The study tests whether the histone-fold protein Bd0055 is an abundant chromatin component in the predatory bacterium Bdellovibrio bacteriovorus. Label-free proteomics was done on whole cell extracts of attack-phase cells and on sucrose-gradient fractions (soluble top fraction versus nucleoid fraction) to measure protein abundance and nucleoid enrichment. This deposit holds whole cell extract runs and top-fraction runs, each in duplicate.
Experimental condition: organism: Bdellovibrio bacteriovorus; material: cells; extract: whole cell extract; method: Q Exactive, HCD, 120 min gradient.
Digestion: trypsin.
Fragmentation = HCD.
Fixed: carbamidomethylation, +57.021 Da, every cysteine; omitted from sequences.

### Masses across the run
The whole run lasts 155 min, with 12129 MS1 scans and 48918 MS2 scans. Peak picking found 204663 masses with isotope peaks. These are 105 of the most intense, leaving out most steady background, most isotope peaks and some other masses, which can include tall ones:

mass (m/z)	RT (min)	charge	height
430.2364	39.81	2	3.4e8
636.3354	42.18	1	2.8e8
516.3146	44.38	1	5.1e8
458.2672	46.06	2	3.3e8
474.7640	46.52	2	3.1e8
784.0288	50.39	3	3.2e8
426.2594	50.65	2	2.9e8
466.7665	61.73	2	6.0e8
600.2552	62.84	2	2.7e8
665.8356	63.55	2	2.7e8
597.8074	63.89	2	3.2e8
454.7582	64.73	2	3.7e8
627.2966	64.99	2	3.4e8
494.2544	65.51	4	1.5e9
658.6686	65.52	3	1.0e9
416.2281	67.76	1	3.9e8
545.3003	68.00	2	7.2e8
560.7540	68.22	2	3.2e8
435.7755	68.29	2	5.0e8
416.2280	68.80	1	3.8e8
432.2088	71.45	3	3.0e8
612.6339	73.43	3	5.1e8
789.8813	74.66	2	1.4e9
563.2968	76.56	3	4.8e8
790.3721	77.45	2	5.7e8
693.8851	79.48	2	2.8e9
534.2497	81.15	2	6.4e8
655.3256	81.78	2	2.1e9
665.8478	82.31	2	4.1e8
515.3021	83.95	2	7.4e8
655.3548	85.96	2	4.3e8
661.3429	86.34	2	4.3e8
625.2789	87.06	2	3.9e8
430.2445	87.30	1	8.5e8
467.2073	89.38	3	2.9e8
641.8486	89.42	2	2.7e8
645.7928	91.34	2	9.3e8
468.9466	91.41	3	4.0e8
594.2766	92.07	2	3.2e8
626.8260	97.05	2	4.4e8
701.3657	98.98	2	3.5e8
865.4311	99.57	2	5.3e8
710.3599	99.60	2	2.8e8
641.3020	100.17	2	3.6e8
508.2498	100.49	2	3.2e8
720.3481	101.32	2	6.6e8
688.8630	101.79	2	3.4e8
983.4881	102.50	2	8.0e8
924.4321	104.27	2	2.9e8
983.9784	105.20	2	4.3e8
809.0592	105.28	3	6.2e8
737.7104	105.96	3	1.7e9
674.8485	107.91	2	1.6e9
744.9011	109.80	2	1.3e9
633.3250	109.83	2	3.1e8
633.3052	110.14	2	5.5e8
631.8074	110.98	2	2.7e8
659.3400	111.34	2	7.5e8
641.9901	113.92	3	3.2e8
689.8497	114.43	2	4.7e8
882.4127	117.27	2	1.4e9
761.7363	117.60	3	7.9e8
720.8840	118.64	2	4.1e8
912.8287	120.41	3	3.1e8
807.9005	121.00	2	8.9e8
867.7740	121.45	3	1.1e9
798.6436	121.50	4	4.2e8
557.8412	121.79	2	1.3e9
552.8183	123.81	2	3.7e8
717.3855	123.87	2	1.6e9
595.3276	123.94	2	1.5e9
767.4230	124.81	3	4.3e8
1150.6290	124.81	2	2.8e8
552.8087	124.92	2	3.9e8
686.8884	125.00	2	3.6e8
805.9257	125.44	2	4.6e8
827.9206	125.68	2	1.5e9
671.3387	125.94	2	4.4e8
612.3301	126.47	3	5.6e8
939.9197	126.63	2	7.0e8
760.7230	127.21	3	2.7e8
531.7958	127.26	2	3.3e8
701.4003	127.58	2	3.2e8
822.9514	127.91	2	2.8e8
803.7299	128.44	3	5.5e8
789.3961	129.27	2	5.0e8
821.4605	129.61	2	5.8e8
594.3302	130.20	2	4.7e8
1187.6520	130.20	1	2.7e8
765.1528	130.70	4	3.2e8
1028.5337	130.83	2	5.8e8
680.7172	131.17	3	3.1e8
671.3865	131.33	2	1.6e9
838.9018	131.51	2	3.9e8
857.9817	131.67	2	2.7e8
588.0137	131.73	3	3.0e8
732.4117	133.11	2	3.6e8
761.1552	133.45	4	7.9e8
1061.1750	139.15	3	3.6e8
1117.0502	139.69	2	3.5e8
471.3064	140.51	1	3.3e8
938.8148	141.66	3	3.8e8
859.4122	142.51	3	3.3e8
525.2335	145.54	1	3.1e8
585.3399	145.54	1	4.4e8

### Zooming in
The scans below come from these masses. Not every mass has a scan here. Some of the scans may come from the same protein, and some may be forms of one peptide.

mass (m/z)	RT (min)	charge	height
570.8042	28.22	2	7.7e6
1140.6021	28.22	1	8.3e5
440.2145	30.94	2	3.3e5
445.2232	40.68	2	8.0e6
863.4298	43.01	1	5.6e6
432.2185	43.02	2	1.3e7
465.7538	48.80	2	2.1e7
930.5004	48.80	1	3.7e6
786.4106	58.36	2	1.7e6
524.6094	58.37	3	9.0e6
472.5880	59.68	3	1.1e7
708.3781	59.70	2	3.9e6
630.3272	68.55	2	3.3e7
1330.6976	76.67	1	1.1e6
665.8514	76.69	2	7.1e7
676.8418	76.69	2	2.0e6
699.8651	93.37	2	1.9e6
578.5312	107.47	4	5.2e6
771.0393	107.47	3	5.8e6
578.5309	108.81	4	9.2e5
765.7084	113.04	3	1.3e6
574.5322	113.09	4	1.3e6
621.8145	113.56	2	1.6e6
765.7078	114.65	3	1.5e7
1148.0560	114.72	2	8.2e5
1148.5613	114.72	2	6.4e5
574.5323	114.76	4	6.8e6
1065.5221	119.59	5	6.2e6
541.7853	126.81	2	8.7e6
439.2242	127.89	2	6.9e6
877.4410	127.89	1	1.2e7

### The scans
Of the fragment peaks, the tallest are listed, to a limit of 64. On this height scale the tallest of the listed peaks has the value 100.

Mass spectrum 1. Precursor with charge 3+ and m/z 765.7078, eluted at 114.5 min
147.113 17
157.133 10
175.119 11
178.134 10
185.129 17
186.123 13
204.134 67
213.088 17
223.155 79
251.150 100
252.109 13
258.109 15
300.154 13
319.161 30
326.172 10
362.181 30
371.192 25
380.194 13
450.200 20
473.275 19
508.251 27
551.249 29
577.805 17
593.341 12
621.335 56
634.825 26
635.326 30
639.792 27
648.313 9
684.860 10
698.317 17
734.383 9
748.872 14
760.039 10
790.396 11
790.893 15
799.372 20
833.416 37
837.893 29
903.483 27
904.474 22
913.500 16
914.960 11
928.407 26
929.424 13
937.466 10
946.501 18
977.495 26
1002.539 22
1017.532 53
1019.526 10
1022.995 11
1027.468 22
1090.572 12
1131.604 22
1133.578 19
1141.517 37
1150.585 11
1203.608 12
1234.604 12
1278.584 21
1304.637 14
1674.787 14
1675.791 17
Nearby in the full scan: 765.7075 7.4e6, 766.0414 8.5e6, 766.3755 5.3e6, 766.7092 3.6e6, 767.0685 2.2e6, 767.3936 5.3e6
Ion assignments: y1 (147.113); y2 (204.134); y3 (319.161); y4 (450.200); y5 (551.249); y6 (698.317); y7 (799.372); y8 (928.407); y9 (1027.468); y10 (1141.517); y11 (1278.584); y11++ (639.792); y15 (1674.787); y15++ (837.893); y18++ (1022.995); b2 (251.150); b3 (380.194); b4 (508.251); b5 (621.335); b7 (833.416); b8 (946.501); b9 (1017.532); b10++ (577.805); b11++ (634.825); b13++ (748.872); y2-H2O (186.123); b3-H2O (362.181); b14-H2O++ (790.396); b14-NH3++ (790.893); a2 (223.155); a5 (593.341); prec-NH3+++ (760.039); int. LA-CO (157.133); int. LA (185.129); int. PD (213.088); int. HN (252.109); int. EQ (258.109); int. DLA (300.154); int. LPD (326.172); int. LEQ (371.192); int. PDLAHN (648.313); b11++ 13C (635.326); y15 13C (1675.791)
Likeliest peptide: HLEQLPDLAHNVETFTMDGK (0.99)
From: Uncharacterized protein (Bd1072, Q6MP00)

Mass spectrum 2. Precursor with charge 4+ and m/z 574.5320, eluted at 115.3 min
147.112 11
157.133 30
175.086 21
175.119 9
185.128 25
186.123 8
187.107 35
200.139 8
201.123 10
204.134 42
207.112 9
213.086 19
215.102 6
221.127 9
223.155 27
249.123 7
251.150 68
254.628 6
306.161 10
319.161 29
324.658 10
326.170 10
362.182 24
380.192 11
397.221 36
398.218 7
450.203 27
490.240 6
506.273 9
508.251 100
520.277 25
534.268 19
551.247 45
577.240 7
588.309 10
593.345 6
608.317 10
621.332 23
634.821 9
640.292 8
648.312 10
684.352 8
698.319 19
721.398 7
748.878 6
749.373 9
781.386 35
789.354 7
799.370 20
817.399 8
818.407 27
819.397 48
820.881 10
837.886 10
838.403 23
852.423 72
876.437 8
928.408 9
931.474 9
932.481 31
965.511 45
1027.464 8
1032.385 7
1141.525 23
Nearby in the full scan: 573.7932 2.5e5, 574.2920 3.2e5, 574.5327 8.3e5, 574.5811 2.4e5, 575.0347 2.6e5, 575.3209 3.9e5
The same neutral mass as scan 1, at another charge. The peaks in common include scan 1's y4, y5, y6, y7, y8, y9, y10 and y15++.
Ion assignments: y1 (147.112); y2 (204.134); y3 (319.161); y4 (450.203); y5 (551.247); y6 (698.319); y7 (799.370); y8 (928.408); y9 (1027.464); y10 (1141.525); y14++ (789.354); y15++ (837.886); b2 (251.150); b3 (380.192); b4 (508.251); b4++ (254.628); b5 (621.332); b11++ (634.821); b12++ (684.352); b13++ (748.878); y2-H2O (186.123); y2-NH3 (187.107); b3-H2O (362.182); b4-H2O (490.240); a2 (223.155); int. LA-CO (157.133); int. LA (185.128); int. PD (213.086); int. TF-CO (221.127); int. TF (249.123); int. LPD (326.170); int. PDLAH (534.268); int. PDLAHN (648.312); b13++ 13C (749.373)
Likeliest peptide: HLEQLPDLAHNVETFTMDGK (0.99)
From: Uncharacterized protein (Bd1072, Q6MP00)

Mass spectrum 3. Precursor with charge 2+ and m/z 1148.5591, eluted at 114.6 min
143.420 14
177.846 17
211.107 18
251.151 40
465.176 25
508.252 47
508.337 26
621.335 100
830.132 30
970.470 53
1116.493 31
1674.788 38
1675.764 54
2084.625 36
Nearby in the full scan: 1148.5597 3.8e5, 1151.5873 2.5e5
Ion assignments: y15 (1674.788); b2 (251.151); b4 (508.252); b5 (621.335)
Likeliest peptide: HLEQLPDLAHNVETFTMDGK with an M+1 precursor (0.60)
From: Uncharacterized protein (Bd1072, Q6MP00), if the peptide is right

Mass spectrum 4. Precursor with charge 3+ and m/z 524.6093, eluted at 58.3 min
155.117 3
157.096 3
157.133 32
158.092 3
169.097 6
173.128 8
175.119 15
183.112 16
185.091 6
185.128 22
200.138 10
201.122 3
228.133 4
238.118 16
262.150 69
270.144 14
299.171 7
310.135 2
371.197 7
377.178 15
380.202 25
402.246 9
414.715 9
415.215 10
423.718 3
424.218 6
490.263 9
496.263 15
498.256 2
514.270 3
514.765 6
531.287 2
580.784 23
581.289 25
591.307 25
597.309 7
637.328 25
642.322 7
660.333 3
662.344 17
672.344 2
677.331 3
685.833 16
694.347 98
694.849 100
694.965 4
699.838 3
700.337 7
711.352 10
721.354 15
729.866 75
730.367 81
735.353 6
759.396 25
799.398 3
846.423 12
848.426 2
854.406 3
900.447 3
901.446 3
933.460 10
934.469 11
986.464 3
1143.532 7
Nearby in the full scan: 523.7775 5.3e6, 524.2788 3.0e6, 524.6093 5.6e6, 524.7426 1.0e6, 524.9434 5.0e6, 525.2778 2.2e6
Ion assignments: y1 (175.119); y3 (402.246); y4 (531.287); y5 (660.333); y9++ (580.784); y10++ (637.328); y11++ (694.347); y12++ (729.866); b2 (185.128); b3 (299.171); y1-NH3 (158.092); y5-H2O (642.322); y6-NH3 (799.398); y7-NH3 (900.447); y8-NH3++ (514.765); y9-NH3 (1143.532); y11-NH3++ (685.833); y12-NH3++ (721.354); a2 (157.133); y9++ 13C (581.289); y11++ 13C (694.849); y12++ 13C (730.367); y7-NH3 13C (901.446)
Likeliest peptide: LANLDQTREENLR (0.99)
From: ATP synthase subunit b (atpF, Q6MGM3)

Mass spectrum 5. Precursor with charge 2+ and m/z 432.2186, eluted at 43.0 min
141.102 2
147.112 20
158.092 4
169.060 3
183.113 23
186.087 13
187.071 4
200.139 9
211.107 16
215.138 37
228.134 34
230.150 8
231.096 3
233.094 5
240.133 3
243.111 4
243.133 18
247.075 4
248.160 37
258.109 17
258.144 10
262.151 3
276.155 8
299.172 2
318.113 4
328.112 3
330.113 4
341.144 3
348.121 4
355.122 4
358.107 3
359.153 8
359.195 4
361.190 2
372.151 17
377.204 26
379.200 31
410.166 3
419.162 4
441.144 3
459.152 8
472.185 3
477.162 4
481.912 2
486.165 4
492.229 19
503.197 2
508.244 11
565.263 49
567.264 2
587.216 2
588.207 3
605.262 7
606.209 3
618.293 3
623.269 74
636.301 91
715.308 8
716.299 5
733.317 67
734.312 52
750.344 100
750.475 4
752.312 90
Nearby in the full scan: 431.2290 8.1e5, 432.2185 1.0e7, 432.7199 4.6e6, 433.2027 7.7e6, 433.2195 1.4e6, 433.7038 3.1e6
Ion assignments: y1 (147.112); y2 (248.160); y3 (379.200); y4 (508.244); y5 (565.263); y6 (636.301); y7 (750.344); b2 (228.134); b3 (299.172); y2-H2O (230.150); y3-H2O (361.190); y6-H2O (618.293); y7-NH3 (733.317); b2-NH3 (211.107); a2 (200.139); int. NA-CO (158.092); int. GE-H2O (169.060); int. NA (186.087); int. GE (187.071); int. MT (233.094); int. NAG (243.111); int. AGE (258.109); int. GEM (318.113); int. NAGE (372.151); int. GEMT (419.162)
Likeliest peptide: INAGEMTK (0.99)
From: Uncharacterized protein (Bd1072, Q6MP00)
Probably mixed in: IEMDTEK (2+), giving b2 (243.133); y2 (276.155); y3 (377.204); y4 (492.229); y5 (623.269); y6 (752.312)

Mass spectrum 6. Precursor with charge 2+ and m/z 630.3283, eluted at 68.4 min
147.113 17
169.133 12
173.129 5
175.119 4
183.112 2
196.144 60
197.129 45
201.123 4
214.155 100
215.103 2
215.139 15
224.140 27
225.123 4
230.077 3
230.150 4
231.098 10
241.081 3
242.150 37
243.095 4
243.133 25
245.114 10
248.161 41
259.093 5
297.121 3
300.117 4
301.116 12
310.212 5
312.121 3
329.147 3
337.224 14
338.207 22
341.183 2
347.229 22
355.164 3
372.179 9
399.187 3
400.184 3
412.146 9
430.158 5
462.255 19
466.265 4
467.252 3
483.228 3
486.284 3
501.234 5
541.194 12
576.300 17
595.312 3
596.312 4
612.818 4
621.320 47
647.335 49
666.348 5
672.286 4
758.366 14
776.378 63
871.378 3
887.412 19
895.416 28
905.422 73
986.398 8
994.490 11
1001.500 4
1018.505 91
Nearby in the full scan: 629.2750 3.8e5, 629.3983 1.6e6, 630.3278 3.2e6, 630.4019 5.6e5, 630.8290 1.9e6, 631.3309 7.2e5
Ion assignments: y1 (147.113); y2 (248.161); y3 (347.229); y4 (462.255); y5 (576.300); y6 (647.335); y7 (776.378); y8 (905.422); y9 (1018.505); b2 (242.150); y2-H2O (230.150); y7-H2O (758.366); y8-H2O (887.412); b2-H2O (224.140); b2-NH3 (225.123); b3-H2O (337.224); b3-NH3 (338.207); b4-H2O (466.265); b4-NH3 (467.252); b5-H2O (595.312); b6-H2O (666.348); b8-H2O (895.416); b9-H2O (994.490); a2 (214.155); prec-H2O++ (621.320); int. VT-CO (173.129); int. VT-H2O (183.112); int. VT (201.123); int. DV (215.103); int. LE-CO (215.139); int. ND (230.077); int. EE-CO (231.098); int. EE-H2O (241.081); int. LE (243.133); int. EE (259.093); int. AND (301.116); int. NDV (329.147); int. LEE (372.179); int. ANDV (400.184); int. EAND (430.158)
Likeliest peptide: QILEEANDVTK (0.99)
From: ATP synthase subunit b (atpF, Q6MGM3)

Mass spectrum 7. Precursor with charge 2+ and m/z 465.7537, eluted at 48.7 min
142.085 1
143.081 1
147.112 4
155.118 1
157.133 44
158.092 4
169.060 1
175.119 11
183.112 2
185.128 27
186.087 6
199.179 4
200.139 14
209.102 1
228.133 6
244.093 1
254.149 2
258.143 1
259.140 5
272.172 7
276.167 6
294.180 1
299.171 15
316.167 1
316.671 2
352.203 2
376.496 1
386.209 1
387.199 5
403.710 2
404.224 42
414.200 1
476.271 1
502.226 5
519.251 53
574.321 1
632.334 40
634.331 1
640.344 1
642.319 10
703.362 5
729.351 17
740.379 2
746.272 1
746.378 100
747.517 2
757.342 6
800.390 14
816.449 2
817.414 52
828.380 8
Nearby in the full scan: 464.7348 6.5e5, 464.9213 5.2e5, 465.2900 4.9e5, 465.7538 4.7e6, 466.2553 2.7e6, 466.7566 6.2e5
Relative to scan 4, this peptide measures about 641.31 Da lighter. Shared peaks include scan 4's b2, b3 and y1. Moved by the same mass, divided by the ion's charge: scan 4's y10++ to 316.671 (y5++ here).
Ion assignments: y1 (175.119); y2 (276.167); y3 (404.224); y4 (519.251); y5 (632.334); y5++ (316.671); y6 (746.378); y7 (817.414); b2 (185.128); b3 (299.171); y1-NH3 (158.092); y2-NH3 (259.140); y3-NH3 (387.199); y4-NH3 (502.226); y6-NH3 (729.351); y7-NH3 (800.390); a2 (157.133); int. AN (186.087); int. NL-CO (200.139); int. NL (228.133); int. DQ (244.093); int. ANLD (414.200)
Likeliest peptide: LANLDQTR (0.99)
From: ATP synthase subunit b (atpF, Q6MGM3)

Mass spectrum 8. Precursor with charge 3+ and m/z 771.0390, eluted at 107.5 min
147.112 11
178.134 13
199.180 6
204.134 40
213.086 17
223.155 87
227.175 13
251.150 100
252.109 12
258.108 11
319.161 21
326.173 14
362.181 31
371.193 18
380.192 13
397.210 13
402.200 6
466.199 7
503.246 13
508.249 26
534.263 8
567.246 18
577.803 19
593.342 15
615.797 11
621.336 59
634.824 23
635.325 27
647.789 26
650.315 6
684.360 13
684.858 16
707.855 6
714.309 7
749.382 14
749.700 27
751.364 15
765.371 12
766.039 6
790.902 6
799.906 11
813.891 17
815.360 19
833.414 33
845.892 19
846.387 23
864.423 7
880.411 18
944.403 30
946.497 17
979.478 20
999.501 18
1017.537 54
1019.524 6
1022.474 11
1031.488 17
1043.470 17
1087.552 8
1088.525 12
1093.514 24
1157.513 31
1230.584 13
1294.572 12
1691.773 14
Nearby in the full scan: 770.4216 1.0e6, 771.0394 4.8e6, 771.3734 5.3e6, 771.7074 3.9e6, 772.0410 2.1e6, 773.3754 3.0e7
Relative to scan 1, this peptide measures about 15.99 Da heavier. The peaks in common include scan 1's b7, b8, b9, b10++, b11++, y1, y2 and y3. Shifted by that mass: that scan's y4 to 466.199, y5 to 567.246, y6 to 714.309, y7 to 815.360, y8 to 944.403.
Ion assignments: y1 (147.112); y2 (204.134); y3 (319.161); y4 (466.199); y5 (567.246); y6 (714.309); y7 (815.360); y8 (944.403); y9 (1043.470); y10 (1157.513); y11 (1294.572); y11++ (647.789); y15++ (845.892); b2 (251.150); b3 (380.192); b4 (508.249); b5 (621.336); b7 (833.414); b8 (946.497); b9 (1017.537); b10++ (577.803); b11++ (634.824); b12++ (684.360); y4-CH4SO (402.200); y5-CH4SO (503.246); y6-CH4SO (650.315); y7-CH4SO (751.364); y9-CH4SO (979.478); y10-CH4SO (1093.514); y15-CH4SO++ (813.891); y18-NH3++ (1022.474); b3-H2O (362.181); b15-NH3++ (864.423); a2 (223.155); a5 (593.342); int. PD (213.086); int. HN (252.109); int. EQ (258.108); int. LPD (326.173); int. LEQ (371.193); int. PDLA (397.210); int. PDLAH (534.263); b11++ 13C (635.325); b12++ 13C (684.858); y15++ 13C (846.387)
Likeliest peptide: HLEQLPDLAHNVETFTM[Oxidation]DGK (0.99)
From: Uncharacterized protein (Bd1072, Q6MP00)

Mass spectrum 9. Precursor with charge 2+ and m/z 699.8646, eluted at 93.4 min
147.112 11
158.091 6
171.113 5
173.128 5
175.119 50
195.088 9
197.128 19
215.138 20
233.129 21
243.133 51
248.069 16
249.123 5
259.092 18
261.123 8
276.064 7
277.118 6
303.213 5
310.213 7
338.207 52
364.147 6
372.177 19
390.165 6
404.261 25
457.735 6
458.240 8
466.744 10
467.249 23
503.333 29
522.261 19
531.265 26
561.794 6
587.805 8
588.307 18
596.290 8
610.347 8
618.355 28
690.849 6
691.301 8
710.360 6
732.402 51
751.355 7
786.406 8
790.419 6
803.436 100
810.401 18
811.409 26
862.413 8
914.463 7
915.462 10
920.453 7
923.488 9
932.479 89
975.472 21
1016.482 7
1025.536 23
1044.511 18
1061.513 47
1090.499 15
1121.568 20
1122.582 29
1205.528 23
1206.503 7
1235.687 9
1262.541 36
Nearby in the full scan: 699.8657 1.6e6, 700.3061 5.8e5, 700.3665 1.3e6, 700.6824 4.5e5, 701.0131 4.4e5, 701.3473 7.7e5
Ion assignments: y1 (175.119); y2 (303.213); y3 (404.261); y4 (503.333); y5 (618.355); y6 (732.402); y7 (803.436); y8 (932.479); y8++ (466.744); y9 (1061.513); y9++ (531.265); y10++ (587.805); b3 (338.207); b4 (467.249); b5 (596.290); y1-NH3 (158.091); y7-NH3 (786.406); y8-H2O (914.463); y8-H2O++ (457.735); y9-H2O++ (522.261); a2 (197.128); a3 (310.213); int. LE-CO (215.138); int. LE (243.133); int. EE (259.092); int. LEE (372.177)
Likeliest peptide: [Gln->pyro-Glu]-QILEEANDVTKR (0.99)
From: ATP synthase subunit b (atpF, Q6MGM3)

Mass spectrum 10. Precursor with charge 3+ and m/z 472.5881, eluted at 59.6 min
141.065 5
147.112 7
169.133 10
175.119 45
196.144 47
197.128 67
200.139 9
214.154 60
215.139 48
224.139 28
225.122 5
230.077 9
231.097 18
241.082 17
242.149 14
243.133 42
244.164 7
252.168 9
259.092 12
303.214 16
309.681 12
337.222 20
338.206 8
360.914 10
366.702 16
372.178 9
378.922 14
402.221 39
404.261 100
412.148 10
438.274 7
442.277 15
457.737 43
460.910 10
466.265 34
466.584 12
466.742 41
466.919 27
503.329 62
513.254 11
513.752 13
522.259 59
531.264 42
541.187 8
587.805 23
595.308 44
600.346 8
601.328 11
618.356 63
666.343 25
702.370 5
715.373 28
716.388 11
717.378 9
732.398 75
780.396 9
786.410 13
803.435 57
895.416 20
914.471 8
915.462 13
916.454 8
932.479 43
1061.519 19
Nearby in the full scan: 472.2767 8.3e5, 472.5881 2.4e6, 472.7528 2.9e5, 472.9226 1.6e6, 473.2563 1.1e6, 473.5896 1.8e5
Relative to scan 9, this peptide measures about 17.03 Da heavier. Shared peaks include that scan's y5, y6, y7, y8, y8++, y9, y9++ and y10++.
Ion assignments: y1 (175.119); y2 (303.214); y3 (404.261); y4 (503.329); y4++ (252.168); y5 (618.356); y5++ (309.681); y6 (732.398); y6++ (366.702); y7 (803.435); y7++ (402.221); y8 (932.479); y8++ (466.742); y9 (1061.519); y9++ (531.264); y10++ (587.805); b2 (242.149); y5-H2O (600.346); y5-NH3 (601.328); y6-NH3 (715.373); y7-NH3 (786.410); y8-H2O (914.471); y8-H2O++ (457.737); y9-H2O++ (522.259); b2-H2O (224.139); b2-NH3 (225.122); b3-H2O (337.222); b3-NH3 (338.206); b4-H2O (466.265); b5-H2O (595.308); b6-H2O (666.343); b8-H2O (895.416); a2 (214.154); prec-H2O+++ (466.584); int. LE-CO (215.139); int. ND (230.077); int. EE-CO (231.097); int. EE-H2O (241.082); int. LE (243.133); int. EE (259.092); int. LEE (372.178)
Likeliest peptide: QILEEANDVTKR (0.99)
From: ATP synthase subunit b (atpF, Q6MGM3)

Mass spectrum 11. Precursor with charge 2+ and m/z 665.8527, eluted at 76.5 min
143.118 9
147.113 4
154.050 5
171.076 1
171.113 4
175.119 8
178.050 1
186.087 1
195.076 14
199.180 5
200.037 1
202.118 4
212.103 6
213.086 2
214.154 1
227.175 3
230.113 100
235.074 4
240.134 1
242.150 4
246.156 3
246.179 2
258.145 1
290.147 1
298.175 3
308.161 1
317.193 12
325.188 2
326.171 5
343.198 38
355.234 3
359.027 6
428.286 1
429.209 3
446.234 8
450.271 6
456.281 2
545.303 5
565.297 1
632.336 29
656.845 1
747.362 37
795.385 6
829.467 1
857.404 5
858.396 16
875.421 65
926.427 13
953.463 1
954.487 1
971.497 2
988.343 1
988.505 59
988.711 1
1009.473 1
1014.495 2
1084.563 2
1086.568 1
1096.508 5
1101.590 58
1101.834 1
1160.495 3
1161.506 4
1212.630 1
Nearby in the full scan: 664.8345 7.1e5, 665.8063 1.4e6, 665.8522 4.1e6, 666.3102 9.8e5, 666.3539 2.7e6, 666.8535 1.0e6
Ion assignments: y1 (175.119); y2 (246.156); y3 (317.193); y4 (446.234); y5 (545.303); y6 (632.336); y7 (747.362); y8 (875.421); y9 (988.505); y10 (1101.590); b2 (230.113); b3 (343.198); b4 (456.281); y4-NH3 (429.209); y6-NH3++ (308.161); y8-H2O (857.404); y8-NH3 (858.396); y10-NH3 (1084.563); y11-NH3 (1212.630); b2-H2O (212.103); b2-NH3 (213.086); b3-H2O (325.188); b3-NH3 (326.171); a2 (202.118); a4 (428.286); prec-H2O++ (656.845); int. LL-CO (199.180); int. QL-CO (214.154); int. LL (227.175); int. QL (242.150); int. QLL (355.234)
Likeliest peptide: TQLLQDSVEAAR (0.99)
From: ATP synthase subunit b (atpF, Q6MGM3)
Probably mixed in: AVSM[Oxidation]METDGFVK (2+), giving y1 (147.113); b2 (171.113); y2 (246.179); b3 (258.145); y4 (450.271); y5 (565.297); y7 (795.385); y8 (926.427); y10 (1160.495)

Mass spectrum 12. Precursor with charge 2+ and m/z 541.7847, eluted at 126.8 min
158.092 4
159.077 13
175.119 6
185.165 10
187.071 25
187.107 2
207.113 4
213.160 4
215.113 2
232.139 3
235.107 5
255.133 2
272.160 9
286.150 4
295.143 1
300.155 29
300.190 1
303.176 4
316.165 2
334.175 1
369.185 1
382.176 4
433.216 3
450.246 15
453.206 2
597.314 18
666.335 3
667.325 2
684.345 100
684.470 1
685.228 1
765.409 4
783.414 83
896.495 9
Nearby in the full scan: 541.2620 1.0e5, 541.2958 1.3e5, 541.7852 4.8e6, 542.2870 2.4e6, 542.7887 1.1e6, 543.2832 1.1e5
Ion assignments: y1 (175.119); y2 (232.139); y3 (303.176); y4 (450.246); y5 (597.314); y6 (684.345); y7 (783.414); y8 (896.495); b2 (187.071); b3 (300.155); y1-NH3 (158.092); y2-NH3 (215.113); y3-NH3 (286.150); y4-NH3 (433.216); y6-H2O (666.335); y6-NH3 (667.325); y7-H2O (765.409); a2 (159.077); a3 (272.160); int. IV-CO (185.165); int. VS (187.107); int. SF-CO (207.113); int. IV (213.160); int. SF (235.107); int. FF (295.143); int. IVS (300.190); int. VSF-H2O (316.165); int. VSF (334.175); int. SFF (382.176)
Likeliest peptide: DAIVSFFAGR (0.99)
From: ATP synthase subunit b (atpF, Q6MGM3)

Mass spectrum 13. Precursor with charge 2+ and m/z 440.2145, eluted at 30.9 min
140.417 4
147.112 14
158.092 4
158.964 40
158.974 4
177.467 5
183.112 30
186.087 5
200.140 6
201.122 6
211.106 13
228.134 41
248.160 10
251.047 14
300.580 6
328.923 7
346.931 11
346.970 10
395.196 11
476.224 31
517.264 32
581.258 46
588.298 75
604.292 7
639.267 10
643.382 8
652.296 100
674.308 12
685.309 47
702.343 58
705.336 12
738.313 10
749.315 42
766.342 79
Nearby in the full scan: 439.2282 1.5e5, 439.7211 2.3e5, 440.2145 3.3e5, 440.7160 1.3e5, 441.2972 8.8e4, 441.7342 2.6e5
Relative to scan 5, this peptide measures about 15.99 Da heavier. Shared peaks include that scan's b2, y1 and y2. Moved by the same mass: scan 5's y3 to 395.196, y5 to 581.258, y6 to 652.296, y7 to 766.342.
Ion assignments: y1 (147.112); y2 (248.160); y3 (395.196); y5 (581.258); y6 (652.296); y7 (766.342); b2 (228.134); y5-CH4SO (517.264); y6-CH4SO (588.298); y7-CH4SO (702.343); y7-NH3 (749.315); b2-NH3 (211.106); a2 (200.140); int. NA-CO (158.092); int. NA (186.087)
Likeliest peptide: INAGEM[Oxidation]TK (0.99)
From: Uncharacterized protein (Bd1072, Q6MP00)

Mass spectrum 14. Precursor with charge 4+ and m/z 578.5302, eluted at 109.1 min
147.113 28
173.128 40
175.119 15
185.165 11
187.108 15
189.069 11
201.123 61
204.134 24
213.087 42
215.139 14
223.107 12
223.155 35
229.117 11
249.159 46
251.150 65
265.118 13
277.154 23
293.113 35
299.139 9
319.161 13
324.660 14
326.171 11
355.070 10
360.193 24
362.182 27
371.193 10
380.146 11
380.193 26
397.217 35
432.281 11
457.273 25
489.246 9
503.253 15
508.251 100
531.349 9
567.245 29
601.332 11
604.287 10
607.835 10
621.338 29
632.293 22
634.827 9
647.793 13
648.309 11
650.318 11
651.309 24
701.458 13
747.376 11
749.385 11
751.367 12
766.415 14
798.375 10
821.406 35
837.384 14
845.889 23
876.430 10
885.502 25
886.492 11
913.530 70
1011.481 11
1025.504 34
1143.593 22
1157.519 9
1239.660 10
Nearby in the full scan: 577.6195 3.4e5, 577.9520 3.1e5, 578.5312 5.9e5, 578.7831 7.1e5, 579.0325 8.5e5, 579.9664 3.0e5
Same neutral mass as scan 8, in a different charge state, but 2 min later. Shared peaks include scan 8's b11++, y1, y2, y3, y5, y10, y11++ and y15++.
Ion assignments: y1 (147.113); y2 (204.134); y3 (319.161); y5 (567.245); y10 (1157.519); y11++ (647.793); y15++ (845.889); b2 (251.150); b3 (380.193); b4 (508.251); b5 (621.338); b11++ (634.827); y2-NH3 (187.108); y6-CH4SO (650.318); y7-CH4SO (751.367); y15-NH3++ (837.384); b3-H2O (362.182); a2 (223.155); int. LPD (326.171); int. LEQ (371.193); int. PDLAHN (648.309)
Likeliest peptide: HLEQLPDLAHNVETFTM[Oxidation]DGK (0.99)
From: Uncharacterized protein (Bd1072, Q6MP00)

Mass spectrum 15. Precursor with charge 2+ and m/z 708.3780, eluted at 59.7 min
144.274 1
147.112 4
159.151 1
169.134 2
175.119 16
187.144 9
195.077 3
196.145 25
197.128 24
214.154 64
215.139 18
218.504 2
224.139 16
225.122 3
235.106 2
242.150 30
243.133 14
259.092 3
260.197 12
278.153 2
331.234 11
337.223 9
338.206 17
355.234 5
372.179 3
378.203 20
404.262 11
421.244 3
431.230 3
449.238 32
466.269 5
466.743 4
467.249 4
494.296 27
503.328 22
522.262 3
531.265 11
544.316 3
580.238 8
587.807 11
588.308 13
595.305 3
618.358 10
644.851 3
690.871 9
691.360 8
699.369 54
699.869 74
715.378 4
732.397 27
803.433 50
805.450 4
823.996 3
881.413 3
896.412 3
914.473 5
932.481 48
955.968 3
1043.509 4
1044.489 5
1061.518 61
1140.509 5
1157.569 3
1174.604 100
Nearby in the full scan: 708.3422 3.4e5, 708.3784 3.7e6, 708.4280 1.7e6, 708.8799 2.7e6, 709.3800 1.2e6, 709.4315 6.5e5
Same neutral mass as scan 10, at another charge and at about the same time. Shared peaks include scan 10's y5, y6, y7, y8, y8++, y9, y9++ and y10++.
Ion assignments: y1 (175.119); y3 (404.262); y4 (503.328); y5 (618.358); y6 (732.397); y7 (803.433); y8 (932.481); y8++ (466.743); y9 (1061.518); y9++ (531.265); y10 (1174.604); y10++ (587.807); b2 (242.150); b3 (355.234); y6-NH3 (715.378); y8-H2O (914.473); y9-H2O (1043.509); y9-NH3 (1044.489); y9-H2O++ (522.262); y10-NH3 (1157.569); b2-H2O (224.139); b2-NH3 (225.122); b3-H2O (337.223); b3-NH3 (338.206); b4-H2O (466.269); b4-NH3 (467.249); b5-H2O (595.305); b8-NH3 (896.412); a2 (214.154); prec-H2O++ (699.369); prec-NH3++ (699.869); int. LE-CO (215.139); int. LE (243.133); int. EE (259.092); int. LEE (372.179); y10++ 13C (588.308)
Likeliest peptide: QILEEANDVTKR (0.99)
From: ATP synthase subunit b (atpF, Q6MGM3)

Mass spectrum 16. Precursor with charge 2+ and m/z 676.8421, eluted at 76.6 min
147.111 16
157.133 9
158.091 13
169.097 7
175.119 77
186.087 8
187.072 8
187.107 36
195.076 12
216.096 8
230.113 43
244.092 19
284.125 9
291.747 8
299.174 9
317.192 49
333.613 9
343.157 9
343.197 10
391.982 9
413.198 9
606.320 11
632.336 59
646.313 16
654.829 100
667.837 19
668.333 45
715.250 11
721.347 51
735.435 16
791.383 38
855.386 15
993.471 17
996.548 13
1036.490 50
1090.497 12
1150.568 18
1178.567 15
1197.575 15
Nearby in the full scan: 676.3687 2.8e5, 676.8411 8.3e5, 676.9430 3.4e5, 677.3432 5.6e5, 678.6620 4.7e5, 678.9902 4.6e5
Ion assignments: none made
Likeliest peptide: unknown

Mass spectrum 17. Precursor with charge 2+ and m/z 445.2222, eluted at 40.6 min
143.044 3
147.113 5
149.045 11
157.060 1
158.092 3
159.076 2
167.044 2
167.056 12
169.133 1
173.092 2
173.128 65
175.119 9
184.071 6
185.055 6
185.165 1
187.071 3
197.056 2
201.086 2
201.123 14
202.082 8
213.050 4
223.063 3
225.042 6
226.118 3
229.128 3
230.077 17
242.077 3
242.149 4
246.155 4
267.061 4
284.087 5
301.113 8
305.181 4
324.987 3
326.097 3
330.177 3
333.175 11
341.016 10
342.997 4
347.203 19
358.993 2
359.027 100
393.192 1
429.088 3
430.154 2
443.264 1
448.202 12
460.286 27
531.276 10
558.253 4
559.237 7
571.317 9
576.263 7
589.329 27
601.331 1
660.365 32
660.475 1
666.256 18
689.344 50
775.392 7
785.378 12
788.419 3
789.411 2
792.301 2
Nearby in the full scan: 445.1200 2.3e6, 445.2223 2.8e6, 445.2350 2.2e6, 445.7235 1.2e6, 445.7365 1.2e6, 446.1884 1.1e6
Ion assignments: y1 (175.119); y2 (246.155); y3 (347.203); y4 (460.286); y5 (589.329); y6 (660.365); y7 (775.392); b2 (230.077); b3 (301.113); b4 (430.154); y1-NH3 (158.092); y2-NH3 (229.128); y3-NH3 (330.177); y4-NH3 (443.264); y5-H2O (571.317); b2-NH3 (213.050); b3-NH3 (284.087); a2 (202.082)
Likeliest peptide: NDAELTAR (0.99)
From: ATP synthase subunit b (atpF, Q6MGM3)

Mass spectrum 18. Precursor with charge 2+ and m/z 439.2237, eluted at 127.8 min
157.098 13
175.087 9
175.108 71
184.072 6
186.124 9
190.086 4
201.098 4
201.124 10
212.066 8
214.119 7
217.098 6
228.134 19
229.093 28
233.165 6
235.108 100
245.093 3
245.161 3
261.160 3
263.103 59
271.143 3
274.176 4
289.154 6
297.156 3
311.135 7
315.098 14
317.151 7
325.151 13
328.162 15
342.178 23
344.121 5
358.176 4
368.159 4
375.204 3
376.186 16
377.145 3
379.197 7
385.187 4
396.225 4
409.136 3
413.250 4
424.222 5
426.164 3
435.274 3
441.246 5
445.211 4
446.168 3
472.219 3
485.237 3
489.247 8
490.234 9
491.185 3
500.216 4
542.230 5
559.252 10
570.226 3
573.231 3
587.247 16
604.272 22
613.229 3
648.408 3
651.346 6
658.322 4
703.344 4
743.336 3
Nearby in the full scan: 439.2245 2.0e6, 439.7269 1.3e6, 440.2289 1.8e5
Ion assignments: y2 (175.108); y3 (274.176); b2 (263.103); b3 (376.186); b4 (490.234); b5 (604.272); b6 (703.344); y2-H2O (157.098); y5-NH3 (485.237); b2-H2O (245.093); b3-H2O (358.176); b4-H2O (472.219); b5-NH3 (587.247); b7-NH3 (743.336); a2 (235.108); int. NV-CO (186.124); int. NN-CO (201.098); int. NV (214.119); int. IN (228.134); int. NN (229.093); int. FI-CO (233.165); int. FI (261.160); int. NVG (271.143); int. NNV (328.162); int. INN (342.178); int. FIN (375.204); int. INNV (441.246); int. FINN (489.247)
Likeliest peptide: DFINNVGV (0.99)
From: ATP synthase subunit b (atpF, Q6MGM3)

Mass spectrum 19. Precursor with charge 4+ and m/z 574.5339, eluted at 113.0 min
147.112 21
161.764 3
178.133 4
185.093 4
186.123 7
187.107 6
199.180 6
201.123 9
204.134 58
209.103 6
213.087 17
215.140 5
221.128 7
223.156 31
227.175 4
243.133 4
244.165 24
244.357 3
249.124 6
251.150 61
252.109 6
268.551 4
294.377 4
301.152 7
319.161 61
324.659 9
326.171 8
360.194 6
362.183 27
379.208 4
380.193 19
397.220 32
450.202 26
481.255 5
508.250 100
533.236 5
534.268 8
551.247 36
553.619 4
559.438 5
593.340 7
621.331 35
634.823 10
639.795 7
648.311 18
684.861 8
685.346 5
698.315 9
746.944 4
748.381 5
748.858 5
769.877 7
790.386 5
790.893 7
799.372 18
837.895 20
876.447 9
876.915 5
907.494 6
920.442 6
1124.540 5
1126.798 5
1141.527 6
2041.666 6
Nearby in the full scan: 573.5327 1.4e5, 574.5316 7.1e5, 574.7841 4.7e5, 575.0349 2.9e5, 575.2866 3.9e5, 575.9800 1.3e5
Same neutral mass as scan 1, at another charge, but 2 min earlier. Recurring here: that scan's y3, y4, y5, y6, y7, y10, y11++ and y15++.
Ion assignments: y1 (147.112); y2 (204.134); y3 (319.161); y4 (450.202); y5 (551.247); y6 (698.315); y7 (799.372); y10 (1141.527); y11++ (639.795); y15++ (837.895); b2 (251.150); b3 (380.193); b4 (508.250); b5 (621.331); b11++ (634.823); y2-H2O (186.123); y2-NH3 (187.107); y3-H2O (301.152); y5-H2O (533.236); b3-H2O (362.183); b14-H2O++ (790.386); b14-NH3++ (790.893); a2 (223.156); a5 (593.340); int. PD-CO (185.093); int. AH (209.103); int. PD (213.087); int. LE-CO (215.140); int. TF-CO (221.128); int. LE (243.133); int. TF (249.124); int. HN (252.109); int. LPD (326.171); int. PDLAH (534.268); int. PDLAHN (648.311)
Likeliest peptide: HLEQLPDLAHNVETFTMDGK (0.99)
From: Uncharacterized protein (Bd1072, Q6MP00)

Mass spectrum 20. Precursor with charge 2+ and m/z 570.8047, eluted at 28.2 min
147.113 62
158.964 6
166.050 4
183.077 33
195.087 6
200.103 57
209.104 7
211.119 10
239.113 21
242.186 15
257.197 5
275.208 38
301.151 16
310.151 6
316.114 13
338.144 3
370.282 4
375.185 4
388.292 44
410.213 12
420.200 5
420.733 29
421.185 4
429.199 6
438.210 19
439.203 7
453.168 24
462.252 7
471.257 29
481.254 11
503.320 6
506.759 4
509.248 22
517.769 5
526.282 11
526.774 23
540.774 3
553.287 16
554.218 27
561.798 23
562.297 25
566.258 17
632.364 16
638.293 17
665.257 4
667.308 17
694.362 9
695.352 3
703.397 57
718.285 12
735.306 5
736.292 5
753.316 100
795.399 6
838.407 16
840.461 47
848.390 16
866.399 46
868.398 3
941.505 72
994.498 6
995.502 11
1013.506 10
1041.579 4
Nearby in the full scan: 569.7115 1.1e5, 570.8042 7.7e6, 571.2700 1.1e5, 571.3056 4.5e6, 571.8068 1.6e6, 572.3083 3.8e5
Ion assignments: y1 (147.113); y2 (275.208); y3 (388.292); y4 (503.320); y5 (632.364); y6 (703.397); y7 (840.461); y7++ (420.733); y8 (941.505); y8++ (471.257); b2 (200.103); b3 (301.151); b4 (438.210); b5 (509.248); b6 (638.293); b7 (753.316); b8 (866.399); b9 (994.498); y2-H2O (257.197); y3-H2O (370.282); y8-H2O++ (462.252); y9-H2O++ (526.282); y9-NH3++ (526.774); b2-NH3 (183.077); b4-H2O (420.200); b4-NH3 (421.185); b7-H2O (735.306); b7-NH3 (736.292); b8-H2O (848.390); a4 (410.213); a5 (481.254); a8 (838.407); prec-H2O++ (561.798); prec-NH3++ (562.297); int. HA (209.104); int. TH-CO (211.119); int. TH (239.113); int. LK (242.186); int. THA (310.151); int. AED (316.114); int. HAE (338.144); int. AEDL (429.199)
Likeliest peptide: AQTHAEDLKK (0.99)
From: ATP synthase subunit b (atpF, Q6MGM3)

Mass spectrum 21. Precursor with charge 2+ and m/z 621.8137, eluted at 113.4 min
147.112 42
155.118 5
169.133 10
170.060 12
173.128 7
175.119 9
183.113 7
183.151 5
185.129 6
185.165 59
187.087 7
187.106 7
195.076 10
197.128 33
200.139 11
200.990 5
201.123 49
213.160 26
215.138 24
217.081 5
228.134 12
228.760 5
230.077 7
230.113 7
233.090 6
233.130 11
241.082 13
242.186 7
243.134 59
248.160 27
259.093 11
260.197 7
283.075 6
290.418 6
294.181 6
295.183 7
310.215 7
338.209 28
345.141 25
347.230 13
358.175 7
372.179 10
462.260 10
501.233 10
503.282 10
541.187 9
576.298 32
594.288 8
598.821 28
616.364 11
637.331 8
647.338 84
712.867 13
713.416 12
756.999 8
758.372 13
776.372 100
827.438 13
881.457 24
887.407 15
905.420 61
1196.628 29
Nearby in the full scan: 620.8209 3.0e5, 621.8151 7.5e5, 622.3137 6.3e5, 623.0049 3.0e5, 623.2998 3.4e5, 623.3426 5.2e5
Against scan 6, the neutral mass is about 17.03 Da lighter. Shared peaks include that scan's y1, y2, y3, y4, y5, y6, y7 and y8.
Ion assignments: y1 (147.112); y2 (248.160); y3 (347.230); y4 (462.260); y5 (576.298); y6 (647.338); y7 (776.372); y8 (905.420); b3 (338.209); y7-H2O (758.372); y8-H2O (887.407); a2 (197.128); a3 (310.215); int. VT-CO (173.128); int. VT-H2O (183.113); int. VT (201.123); int. LE-CO (215.138); int. ND (230.077); int. EE-H2O (241.082); int. LE (243.134); int. EE (259.093); int. LEE (372.179)
Likeliest peptide: [Gln->pyro-Glu]-QILEEANDVTK (0.99)
From: ATP synthase subunit b (atpF, Q6MGM3)

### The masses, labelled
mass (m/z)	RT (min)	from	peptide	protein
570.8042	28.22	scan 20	AQTHAEDLKK	atpF
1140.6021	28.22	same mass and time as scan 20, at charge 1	AQTHAEDLKK	atpF
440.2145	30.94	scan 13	INAGEM[Oxidation]TK	Uncharacterized protein (Q6MP00)
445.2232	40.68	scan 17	NDAELTAR	atpF
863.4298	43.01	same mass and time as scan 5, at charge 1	INAGEMTK	Uncharacterized protein (Q6MP00)
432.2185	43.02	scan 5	INAGEMTK	Uncharacterized protein (Q6MP00)
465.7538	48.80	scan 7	LANLDQTR	atpF
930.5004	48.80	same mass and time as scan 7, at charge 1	LANLDQTR	atpF
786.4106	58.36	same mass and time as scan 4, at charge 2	LANLDQTREENLR	atpF
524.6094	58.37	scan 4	LANLDQTREENLR	atpF
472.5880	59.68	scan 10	QILEEANDVTKR	atpF
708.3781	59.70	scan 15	QILEEANDVTKR	atpF
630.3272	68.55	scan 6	QILEEANDVTK	atpF
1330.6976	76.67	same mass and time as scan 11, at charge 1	TQLLQDSVEAAR	atpF
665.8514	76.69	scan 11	TQLLQDSVEAAR	atpF
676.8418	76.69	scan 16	not assigned	-
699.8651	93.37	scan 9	[Gln->pyro-Glu]-QILEEANDVTKR	atpF
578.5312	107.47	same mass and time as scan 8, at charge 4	HLEQLPDLAHNVETFTM[Oxidation]DGK	Uncharacterized protein (Q6MP00)
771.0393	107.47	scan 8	HLEQLPDLAHNVETFTM[Oxidation]DGK	Uncharacterized protein (Q6MP00)
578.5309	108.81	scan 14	HLEQLPDLAHNVETFTM[Oxidation]DGK	Uncharacterized protein (Q6MP00)
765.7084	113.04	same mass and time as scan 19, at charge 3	HLEQLPDLAHNVETFTMDGK	Uncharacterized protein (Q6MP00)
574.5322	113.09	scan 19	HLEQLPDLAHNVETFTMDGK	Uncharacterized protein (Q6MP00)
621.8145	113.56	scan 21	[Gln->pyro-Glu]-QILEEANDVTK	atpF
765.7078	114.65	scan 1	HLEQLPDLAHNVETFTMDGK	Uncharacterized protein (Q6MP00)
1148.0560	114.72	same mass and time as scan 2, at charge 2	HLEQLPDLAHNVETFTMDGK	Uncharacterized protein (Q6MP00)
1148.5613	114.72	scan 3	HLEQLPDLAHNVETFTMDGK with an M+1 precursor (uncertain)	Uncharacterized protein (Q6MP00), if the peptide is right
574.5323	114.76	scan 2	HLEQLPDLAHNVETFTMDGK	Uncharacterized protein (Q6MP00)
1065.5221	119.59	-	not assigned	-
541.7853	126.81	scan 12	DAIVSFFAGR	atpF
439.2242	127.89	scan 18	DFINNVGV	atpF
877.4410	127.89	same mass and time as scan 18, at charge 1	DFINNVGV	atpF

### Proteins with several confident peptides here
- Scans 1, 2, 5, 8, 13, 14 and 19: 2 peptides of Uncharacterized protein (Bd1072, Q6MP00). These scans cover residues 21-28 and 34-53 of its 61 residues. Scan 3 may belong here too.
- Scans 4, 6, 7, 9, 10, 11, 12, 15, 17, 18, 20 and 21: 9 peptides of ATP synthase subunit b (atpF, Q6MGM3). These scans cover residues 55-64, 93-105, 107-128, 131-138, 150-161 and 179-186 of its 186 residues.